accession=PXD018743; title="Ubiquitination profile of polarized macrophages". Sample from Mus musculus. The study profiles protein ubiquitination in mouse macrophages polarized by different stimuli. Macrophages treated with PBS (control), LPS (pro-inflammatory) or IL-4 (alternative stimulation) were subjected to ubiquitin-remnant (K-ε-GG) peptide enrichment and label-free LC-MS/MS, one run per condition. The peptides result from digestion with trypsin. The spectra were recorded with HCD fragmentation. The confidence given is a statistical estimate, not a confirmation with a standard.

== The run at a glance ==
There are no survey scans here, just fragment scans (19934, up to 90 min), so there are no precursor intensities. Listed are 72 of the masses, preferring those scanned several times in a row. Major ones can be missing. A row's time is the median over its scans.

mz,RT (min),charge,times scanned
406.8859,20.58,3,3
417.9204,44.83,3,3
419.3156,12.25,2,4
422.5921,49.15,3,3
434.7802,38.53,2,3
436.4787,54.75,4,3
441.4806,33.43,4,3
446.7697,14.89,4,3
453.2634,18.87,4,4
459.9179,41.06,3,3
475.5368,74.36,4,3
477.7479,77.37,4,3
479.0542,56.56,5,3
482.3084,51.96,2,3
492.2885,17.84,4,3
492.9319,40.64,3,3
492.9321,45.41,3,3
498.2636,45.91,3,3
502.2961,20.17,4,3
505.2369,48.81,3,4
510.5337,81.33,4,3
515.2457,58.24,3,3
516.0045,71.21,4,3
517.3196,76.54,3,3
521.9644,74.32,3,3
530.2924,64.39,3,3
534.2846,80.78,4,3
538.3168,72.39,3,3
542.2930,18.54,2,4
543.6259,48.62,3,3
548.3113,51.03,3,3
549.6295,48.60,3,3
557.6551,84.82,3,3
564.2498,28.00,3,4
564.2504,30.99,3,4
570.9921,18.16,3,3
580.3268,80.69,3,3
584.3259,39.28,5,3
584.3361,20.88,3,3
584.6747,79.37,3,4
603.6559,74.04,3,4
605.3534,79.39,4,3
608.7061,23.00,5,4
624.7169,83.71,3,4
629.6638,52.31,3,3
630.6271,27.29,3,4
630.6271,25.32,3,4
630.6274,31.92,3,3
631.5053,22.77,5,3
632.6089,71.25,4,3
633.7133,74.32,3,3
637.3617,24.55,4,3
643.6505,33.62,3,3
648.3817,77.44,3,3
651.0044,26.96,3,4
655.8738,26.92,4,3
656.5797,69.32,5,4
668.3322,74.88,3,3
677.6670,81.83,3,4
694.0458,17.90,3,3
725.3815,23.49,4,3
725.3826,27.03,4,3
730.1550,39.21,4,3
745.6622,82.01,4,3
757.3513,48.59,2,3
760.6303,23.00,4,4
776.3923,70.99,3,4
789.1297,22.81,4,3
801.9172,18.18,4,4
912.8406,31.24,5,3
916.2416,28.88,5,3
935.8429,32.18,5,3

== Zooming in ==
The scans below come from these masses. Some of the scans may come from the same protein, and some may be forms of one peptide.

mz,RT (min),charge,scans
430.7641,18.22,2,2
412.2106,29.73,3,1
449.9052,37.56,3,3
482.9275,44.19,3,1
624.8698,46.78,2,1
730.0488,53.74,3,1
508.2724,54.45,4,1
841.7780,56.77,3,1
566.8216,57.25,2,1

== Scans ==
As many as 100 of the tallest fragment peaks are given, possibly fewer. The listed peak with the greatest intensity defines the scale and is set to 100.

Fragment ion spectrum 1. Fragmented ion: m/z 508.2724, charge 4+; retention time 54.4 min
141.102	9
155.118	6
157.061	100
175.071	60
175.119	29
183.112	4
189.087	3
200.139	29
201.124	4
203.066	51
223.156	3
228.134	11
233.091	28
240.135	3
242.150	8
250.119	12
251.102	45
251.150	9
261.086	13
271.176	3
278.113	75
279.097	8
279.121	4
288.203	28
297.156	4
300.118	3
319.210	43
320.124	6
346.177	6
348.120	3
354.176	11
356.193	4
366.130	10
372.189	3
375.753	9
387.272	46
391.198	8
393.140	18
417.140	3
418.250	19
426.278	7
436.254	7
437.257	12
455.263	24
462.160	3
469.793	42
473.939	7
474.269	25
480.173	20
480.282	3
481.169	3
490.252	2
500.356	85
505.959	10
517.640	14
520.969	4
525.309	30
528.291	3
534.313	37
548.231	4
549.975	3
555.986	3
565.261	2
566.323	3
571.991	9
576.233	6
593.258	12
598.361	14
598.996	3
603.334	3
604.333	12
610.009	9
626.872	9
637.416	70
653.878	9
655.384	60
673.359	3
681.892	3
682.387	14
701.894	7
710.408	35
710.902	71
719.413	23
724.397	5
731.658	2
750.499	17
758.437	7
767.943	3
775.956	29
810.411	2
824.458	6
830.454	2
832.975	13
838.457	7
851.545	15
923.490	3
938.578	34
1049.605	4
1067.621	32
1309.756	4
Peaks accounted for: 175.12 y1 +R, 288.20 y2 +L, 387.27 y3 +V, 500.36 y4 +L, 637.42 y5 +H, 319.21 y5^2, 750.50 y6 +L, 375.75 y6^2, 851.55 y7 +T, 426.28 y7^2, 938.58 y8 +S, 469.79 y8^2, 1067.62 y9 +E, 534.31 y9^2, 1309.76 y10 +K[GG], 655.38 y10^2, 437.26 y10^3, 719.41 y11^2 +Q, 775.96 y12^2 +I, 517.64 y12^3, 832.98 y13^2 +N, 610.01 y14^3 +Y, 203.07 b2 +SD, 366.13 b3 +Y, 480.17 b4 +N, 593.26 b5 +I, 271.18 y2-17, 1049.61 y9-18, 525.31 y9-18^2, 710.41 y11-18^2, 710.90 y11-17^2, 824.46 y13-17^2, 348.12 b3-18, 462.16 b4-18, 576.23 b5-17, 175.07 a2, 565.26 a5, 189.09 internal ST, 200.14 internal NI-28, 223.16 internal LH-28, 228.13 internal NI, 242.15 internal IQ, 250.12 internal YN-28, 251.10 internal DY-28, 251.15 internal LH, 278.11 internal YN, 279.10 internal DY, 354.18 internal K[GG]E-18, 356.19 internal NIQ, 372.19 internal K[GG]E, 391.20 internal YNI, 393.14 internal DYN
Interpretation: SDYNIQK[GG]ESTLHLVLR
Match confidence: 0.99
Protein: Polyubiquitin-C (Ubc, P0CG50) (or a close relative)

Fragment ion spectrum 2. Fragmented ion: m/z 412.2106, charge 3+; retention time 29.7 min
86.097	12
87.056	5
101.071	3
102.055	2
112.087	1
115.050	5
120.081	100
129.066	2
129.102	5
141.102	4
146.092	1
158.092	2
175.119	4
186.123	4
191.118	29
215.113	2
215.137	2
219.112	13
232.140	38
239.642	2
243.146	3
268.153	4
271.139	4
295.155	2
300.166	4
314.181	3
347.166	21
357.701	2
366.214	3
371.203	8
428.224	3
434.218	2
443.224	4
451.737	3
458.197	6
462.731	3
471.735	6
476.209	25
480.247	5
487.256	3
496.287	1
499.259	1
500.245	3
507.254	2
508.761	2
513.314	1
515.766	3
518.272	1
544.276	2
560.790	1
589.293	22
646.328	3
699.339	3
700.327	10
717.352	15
Peaks accounted for: 175.12 y1 +R, 232.14 y2 +G, 347.17 y3 +D, 476.21 y4 +E, 589.29 y5 +L, 717.35 y6 +Q, 480.25 y7^2 +K[GG], 508.76 y8^2 +G, 544.28 y9^2 +A, 219.11 b2 +FA, 518.27 b4 +GK[GG], 646.33 b5 +Q, 158.09 y1-17, 215.11 y2-17, 458.20 y4-18, 699.34 y6-18, 700.33 y6-17, 471.74 y7-17^2, 500.25 y8-17^2, 371.20 b6-18^2, 191.12 a2, 129.07 internal AG, 300.17 internal GK[GG], 428.22 internal GK[GG]Q, 499.26 internal AGK[GG]Q, 86.10 imm(L/I), 101.07 imm(Q), 102.06 imm(E), 112.09 imm(R-17), 120.08 imm(F)
Interpretation: FAGK[GG]QLEDGR
Match confidence: 0.99
Protein: Polyubiquitin-C (Ubc, P0CG50) (or a close relative)

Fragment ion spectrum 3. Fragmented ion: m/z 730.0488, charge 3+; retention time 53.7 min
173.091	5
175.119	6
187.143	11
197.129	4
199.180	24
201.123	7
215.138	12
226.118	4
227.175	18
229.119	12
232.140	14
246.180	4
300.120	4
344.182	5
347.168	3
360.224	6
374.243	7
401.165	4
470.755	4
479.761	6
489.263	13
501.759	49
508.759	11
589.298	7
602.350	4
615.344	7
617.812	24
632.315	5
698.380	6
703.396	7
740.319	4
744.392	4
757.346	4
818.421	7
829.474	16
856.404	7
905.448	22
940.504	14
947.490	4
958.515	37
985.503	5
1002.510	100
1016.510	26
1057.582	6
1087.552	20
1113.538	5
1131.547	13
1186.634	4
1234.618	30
Peaks accounted for: 246.18 y2 +VK, 360.22 y3 +N, 489.26 y4 +E, 602.35 y5 +I, 703.40 y6 +T, 818.42 y7 +D, 905.45 y8 +S, 1002.51 y9 +P, 501.76 y9^2, 1131.55 y10 +E, 615.34 b5, 829.47 b7 +TL, 958.52 b8 +E, 479.76 b8^2, 1057.58 b9 +V, 1186.63 b10 +E, 1113.54 y10-18, 698.38 b6-18, 940.50 b8-18, 470.76 b8-18^2, 187.14 internal TI-28, 197.13 internal TI-18, 201.12 internal EV-28, 215.14 internal TI, 229.12 internal EV, 300.12 internal PSD, 344.18 internal TLE, 401.17 internal PSDT
Interpretation: TGK[GG]TITLEVEPSDTIENVK
Match confidence: 0.99
Protein: Polyubiquitin-C (Ubc, P0CG50) (or a close relative)

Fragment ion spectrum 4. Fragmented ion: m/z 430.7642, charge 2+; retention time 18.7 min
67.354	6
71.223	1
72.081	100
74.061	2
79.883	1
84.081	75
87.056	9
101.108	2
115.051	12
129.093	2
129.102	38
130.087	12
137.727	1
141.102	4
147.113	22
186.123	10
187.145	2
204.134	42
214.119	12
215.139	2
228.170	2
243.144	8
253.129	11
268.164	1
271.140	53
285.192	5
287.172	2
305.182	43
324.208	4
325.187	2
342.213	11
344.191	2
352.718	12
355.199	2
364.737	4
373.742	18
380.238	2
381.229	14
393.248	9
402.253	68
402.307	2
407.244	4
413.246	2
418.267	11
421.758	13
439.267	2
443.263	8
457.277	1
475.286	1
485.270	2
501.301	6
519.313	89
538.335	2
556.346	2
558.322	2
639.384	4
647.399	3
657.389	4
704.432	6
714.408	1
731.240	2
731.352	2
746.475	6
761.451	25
Peaks accounted for: 147.11 y1 +K, 204.13 y2 +G, 305.18 y3 +T, 418.27 y4 +L, 519.31 y5 +T, 761.45 y6 +K[GG], 381.23 y6^2, 342.21 b2 +VK[GG], 443.26 b3 +T, 556.35 b4 +L, 657.39 b5 +T, 714.41 b6 +G, 129.10 y1-18, 130.09 y1-17, 186.12 y2-18, 287.17 y3-18, 501.30 y5-18, 325.19 b2-17, 538.34 b4-18, 639.38 b5-18, 421.76 p-18^2, 187.15 internal TL-28, 215.14 internal TL, 344.19 internal K[GG]T, 439.27 internal K[GG]TL-18, 457.28 internal K[GG]TL, 558.32 internal K[GG]TLT, 72.08 imm(V), 74.06 imm(T), 84.08 imm(K-17), 101.11 imm(K)
Interpretation: VK[GG]TLTGK
Match confidence: 0.99
Protein: Polyubiquitin-C (Ubc, P0CG50) (or a close relative)

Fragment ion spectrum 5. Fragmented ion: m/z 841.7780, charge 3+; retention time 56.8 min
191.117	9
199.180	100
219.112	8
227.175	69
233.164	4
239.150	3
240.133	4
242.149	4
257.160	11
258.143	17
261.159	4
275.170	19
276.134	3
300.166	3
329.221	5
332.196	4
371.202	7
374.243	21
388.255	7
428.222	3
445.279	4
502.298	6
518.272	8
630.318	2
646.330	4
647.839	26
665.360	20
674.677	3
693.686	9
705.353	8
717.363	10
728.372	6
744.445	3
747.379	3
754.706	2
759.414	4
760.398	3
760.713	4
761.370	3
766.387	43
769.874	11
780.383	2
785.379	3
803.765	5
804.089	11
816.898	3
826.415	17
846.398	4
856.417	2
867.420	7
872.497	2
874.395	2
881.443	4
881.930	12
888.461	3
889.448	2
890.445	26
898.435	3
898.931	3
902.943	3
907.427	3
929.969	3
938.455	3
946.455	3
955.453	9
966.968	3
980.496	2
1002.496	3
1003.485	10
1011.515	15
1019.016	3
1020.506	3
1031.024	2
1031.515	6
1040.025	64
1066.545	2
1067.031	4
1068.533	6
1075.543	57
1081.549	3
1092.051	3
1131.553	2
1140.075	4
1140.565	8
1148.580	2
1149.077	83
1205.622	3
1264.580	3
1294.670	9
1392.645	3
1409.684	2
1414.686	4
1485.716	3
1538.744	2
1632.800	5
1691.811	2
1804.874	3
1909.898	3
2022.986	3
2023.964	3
Peaks accounted for: 275.17 y2 +QK, 388.26 y3 +I, 665.36 y5 +YN, 780.38 y6 +D, 867.42 y7 +S, 980.50 y8 +L, 1081.55 y9 +T, 1294.67 y11 +GR, 647.84 y11^2, 705.35 y12^2 +D, 1538.74 y13 +E, 769.87 y13^2, 826.42 y14^2 +L, 890.45 y15^2 +Q, 1040.03 y17^2 +GK[GG], 1075.54 y18^2 +A, 717.36 y18^3, 1149.08 y19^2 +F, 766.39 y19^3, 1205.62 y20^2 +I, 227.18 b2 +LI, 374.24 b3 +F, 445.28 b4 +A, 502.30 b5 +G, 744.45 b6 +K[GG], 872.50 b7 +Q, 1011.52 b17^2, 1068.53 b18^2 +N, 257.16 y2-18, 258.14 y2-17, 881.44 y15-18^2, 881.93 y15-17^2, 1031.02 y17-18^2, 1031.52 y17-17^2, 1066.55 y18-18^2, 1067.03 y18-17^2, 1140.08 y19-18^2, 1140.57 y19-17^2, 199.18 a2, 191.12 internal FA-28, 219.11 internal FA, 233.16 internal IF-28, 242.15 internal QL, 261.16 internal IF, 276.13 internal FAG, 300.17 internal GK[GG], 332.20 internal IFA, 371.20 internal K[GG]Q, 428.22 internal GK[GG]Q, 518.27 internal FAGK[GG]
Interpretation: LIFAGK[GG]QLEDGRTLSDYNIQK
Match confidence: 0.99
Protein: Polyubiquitin-C (Ubc, P0CG50) (or a close relative)

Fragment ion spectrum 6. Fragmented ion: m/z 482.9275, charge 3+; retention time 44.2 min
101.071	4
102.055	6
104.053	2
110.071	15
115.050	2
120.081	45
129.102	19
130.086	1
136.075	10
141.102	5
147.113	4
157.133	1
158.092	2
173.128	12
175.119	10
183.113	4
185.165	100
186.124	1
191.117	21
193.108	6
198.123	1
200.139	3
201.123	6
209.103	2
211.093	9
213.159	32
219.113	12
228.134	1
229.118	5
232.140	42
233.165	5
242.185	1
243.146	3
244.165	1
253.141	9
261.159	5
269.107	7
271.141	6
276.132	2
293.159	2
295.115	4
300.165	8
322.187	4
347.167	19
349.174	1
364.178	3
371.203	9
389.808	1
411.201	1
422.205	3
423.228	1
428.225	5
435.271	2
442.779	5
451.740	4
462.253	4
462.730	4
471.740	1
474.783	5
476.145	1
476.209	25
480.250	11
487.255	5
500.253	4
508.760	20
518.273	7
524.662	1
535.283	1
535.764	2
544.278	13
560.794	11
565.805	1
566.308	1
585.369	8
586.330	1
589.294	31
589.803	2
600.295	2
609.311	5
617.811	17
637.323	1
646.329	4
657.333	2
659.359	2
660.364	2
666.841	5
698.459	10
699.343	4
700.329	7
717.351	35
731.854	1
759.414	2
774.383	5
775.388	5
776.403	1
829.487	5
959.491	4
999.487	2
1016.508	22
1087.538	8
Against scan 2, the neutral mass is about 212.15 Da heavier. Recurring here: that scan's y2, y3, y4, y5, y6, y7^2, y8^2 and y9^2.
Peaks accounted for: 175.12 y1 +R, 232.14 y2 +G, 347.17 y3 +D, 476.21 y4 +E, 589.29 y5 +L, 717.35 y6 +Q, 959.49 y7 +K[GG], 480.25 y7^2, 1016.51 y8 +G, 508.76 y8^2, 1087.54 y9 +A, 544.28 y9^2, 617.81 y10^2 +F, 213.16 b2 +VI, 158.09 y1-17, 699.34 y6-18, 700.33 y6-17, 471.74 y7-17^2, 999.49 y8-17, 535.76 y9-17^2, 185.17 a2, 191.12 internal FA-28, 219.11 internal FA, 233.17 internal IF-28, 261.16 internal IF, 276.13 internal FAG, 300.17 internal GK[GG], 371.20 internal K[GG]Q, 428.23 internal GK[GG]Q, 518.27 internal FAGK[GG], 101.07 imm(Q), 102.06 imm(E), 120.08 imm(F)
Interpretation: VIFAGK[GG]QLEDGR
Match confidence: 0.99
Protein: a variant or close relative of Polyubiquitin-C (Ubc, P0CG50)

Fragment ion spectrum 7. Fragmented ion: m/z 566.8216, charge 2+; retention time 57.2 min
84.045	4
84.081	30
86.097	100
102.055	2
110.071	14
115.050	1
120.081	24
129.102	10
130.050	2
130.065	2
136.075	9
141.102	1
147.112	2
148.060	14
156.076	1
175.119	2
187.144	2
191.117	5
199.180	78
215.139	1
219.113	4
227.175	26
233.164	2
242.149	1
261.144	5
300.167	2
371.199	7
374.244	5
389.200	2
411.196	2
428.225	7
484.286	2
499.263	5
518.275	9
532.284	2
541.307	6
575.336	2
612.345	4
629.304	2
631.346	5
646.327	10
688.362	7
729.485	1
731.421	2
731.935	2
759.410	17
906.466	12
Compared with scan 5, this peptide measures about 1390.68 Da lighter. The peaks in common include that scan's b2 and b3. Moved by the same mass: scan 5's y13 to 148.06 (y1 here).
Peaks accounted for: 148.06 y1 +E, 261.14 y2 +L, 389.20 y3 +Q, 631.35 y4 +K[GG], 688.36 y5 +G, 906.47 y7 +FA, 227.18 b2 +LI, 374.24 b3 +F, 130.05 y1-18, 199.18 a2, 191.12 internal FA-28, 219.11 internal FA, 242.15 internal QL, 300.17 internal GK[GG], 428.23 internal GK[GG]Q, 484.29 internal K[GG]QL, 499.26 internal AGK[GG]Q, 518.28 internal FAGK[GG], 541.31 internal GK[GG]QL, 84.05 imm(E-18), 86.10 imm(L/I), 102.06 imm(E), 120.08 imm(F)
Interpretation: LIFAGK[GG]QLE
Match confidence: 0.99
Protein: Polyubiquitin-C (Ubc, P0CG50) (or a close relative)

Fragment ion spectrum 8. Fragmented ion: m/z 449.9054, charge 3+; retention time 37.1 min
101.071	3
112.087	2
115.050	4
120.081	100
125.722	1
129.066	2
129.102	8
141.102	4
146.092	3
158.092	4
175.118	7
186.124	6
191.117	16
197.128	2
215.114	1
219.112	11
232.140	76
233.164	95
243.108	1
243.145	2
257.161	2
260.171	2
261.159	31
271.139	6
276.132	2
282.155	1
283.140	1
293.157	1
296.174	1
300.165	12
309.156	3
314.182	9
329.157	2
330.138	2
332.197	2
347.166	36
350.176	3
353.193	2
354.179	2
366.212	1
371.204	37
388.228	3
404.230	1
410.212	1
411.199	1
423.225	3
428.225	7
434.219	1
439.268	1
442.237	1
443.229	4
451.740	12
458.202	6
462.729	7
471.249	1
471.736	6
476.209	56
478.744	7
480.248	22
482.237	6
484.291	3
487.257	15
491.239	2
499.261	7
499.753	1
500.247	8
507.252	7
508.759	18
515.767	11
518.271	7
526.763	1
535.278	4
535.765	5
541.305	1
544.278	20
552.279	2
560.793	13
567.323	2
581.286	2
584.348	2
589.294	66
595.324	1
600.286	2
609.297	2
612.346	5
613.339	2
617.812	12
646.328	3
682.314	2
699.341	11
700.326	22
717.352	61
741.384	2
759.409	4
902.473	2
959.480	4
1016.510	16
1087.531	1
Relative to scan 6, this peptide measures about 99.07 Da lighter. Shared peaks include that scan's y5, y6, y7, y7^2, y8, y8^2, y9^2 and y10^2.
Peaks accounted for: 175.12 y1 +R, 232.14 y2 +G, 347.17 y3 +D, 476.21 y4 +E, 589.29 y5 +L, 717.35 y6 +Q, 959.48 y7 +K[GG], 480.25 y7^2, 1016.51 y8 +G, 508.76 y8^2, 544.28 y9^2 +A, 617.81 y10^2 +F, 261.16 b2 +IF, 332.20 b3 +A, 759.41 b6 +GK[GG]Q, 158.09 y1-17, 215.11 y2-17, 329.16 y3-18, 330.14 y3-17, 458.20 y4-18, 699.34 y6-18, 700.33 y6-17, 350.18 y6-18^2, 471.74 y7-17^2, 499.75 y8-18^2, 500.25 y8-17^2, 535.77 y9-17^2, 609.30 y10-17^2, 314.18 b3-18, 371.20 b4-18, 613.34 b5-18, 233.16 a2, 129.07 internal AG, 191.12 internal FA-28, 219.11 internal FA, 276.13 internal FAG, 300.17 internal GK[GG], 428.23 internal GK[GG]Q, 499.26 internal AGK[GG]Q, 518.27 internal FAGK[GG], 541.31 internal GK[GG]QL, 101.07 imm(Q), 112.09 imm(R-17), 120.08 imm(F)
Interpretation: IFAGK[GG]QLEDGR
Match confidence: 0.99
Protein: Polyubiquitin-C (Ubc, P0CG50) (or a close relative)

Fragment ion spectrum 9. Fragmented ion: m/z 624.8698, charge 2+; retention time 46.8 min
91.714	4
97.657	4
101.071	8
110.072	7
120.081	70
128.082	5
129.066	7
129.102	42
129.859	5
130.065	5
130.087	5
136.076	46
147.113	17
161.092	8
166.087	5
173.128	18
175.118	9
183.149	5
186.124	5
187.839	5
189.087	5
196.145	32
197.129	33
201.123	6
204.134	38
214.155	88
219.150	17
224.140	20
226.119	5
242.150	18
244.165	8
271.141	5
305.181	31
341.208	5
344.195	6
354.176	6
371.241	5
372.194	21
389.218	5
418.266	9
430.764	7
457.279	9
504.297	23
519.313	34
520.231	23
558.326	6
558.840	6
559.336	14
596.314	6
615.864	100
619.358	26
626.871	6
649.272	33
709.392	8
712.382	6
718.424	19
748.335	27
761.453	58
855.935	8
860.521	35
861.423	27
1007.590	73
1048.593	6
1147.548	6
Relative to scan 4, this peptide measures about 388.21 Da heavier. The peaks in common include scan 4's y1, y2, y3, y4, y5 and y6.
Peaks accounted for: 147.11 y1 +K, 204.13 y2 +G, 305.18 y3 +T, 418.27 y4 +L, 519.31 y5 +T, 761.45 y6 +K[GG], 860.52 y7 +V, 430.76 y7^2, 1007.59 y8 +F, 504.30 y8^2, 242.15 b2 +QI, 389.22 b3 +F, 129.10 y1-18, 130.09 y1-17, 186.12 y2-18, 224.14 b2-18, 372.19 b3-17, 101.07 a1, 214.16 a2, 615.86 p-18^2, 344.20 internal K[GG]T, 457.28 internal K[GG]TL, 558.33 internal K[GG]TLT, 120.08 imm(F)
Interpretation: QIFVK[GG]TLTGK
Match confidence: 0.99
Protein: Polyubiquitin-C (Ubc, P0CG50) (or a close relative)

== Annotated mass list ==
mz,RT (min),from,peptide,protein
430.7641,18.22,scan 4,VK[GG]TLTGK,Ubc (or a close relative)
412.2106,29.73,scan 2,FAGK[GG]QLEDGR,Ubc (or a close relative)
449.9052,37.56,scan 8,IFAGK[GG]QLEDGR,Ubc (or a close relative)
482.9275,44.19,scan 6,VIFAGK[GG]QLEDGR,a variant or close relative of Ubc
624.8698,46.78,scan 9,QIFVK[GG]TLTGK,Ubc (or a close relative)
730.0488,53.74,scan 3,TGK[GG]TITLEVEPSDTIENVK,Ubc (or a close relative)
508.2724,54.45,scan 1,SDYNIQK[GG]ESTLHLVLR,Ubc (or a close relative)
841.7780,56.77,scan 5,LIFAGK[GG]QLEDGRTLSDYNIQK,Ubc (or a close relative)
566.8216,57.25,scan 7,LIFAGK[GG]QLE,Ubc (or a close relative)

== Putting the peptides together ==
- Scans 1, 2, 3, 4, 5, 6, 7, 8 and 9: 9 peptides of Polyubiquitin-C (Ubc, P0CG50) or of its close relatives.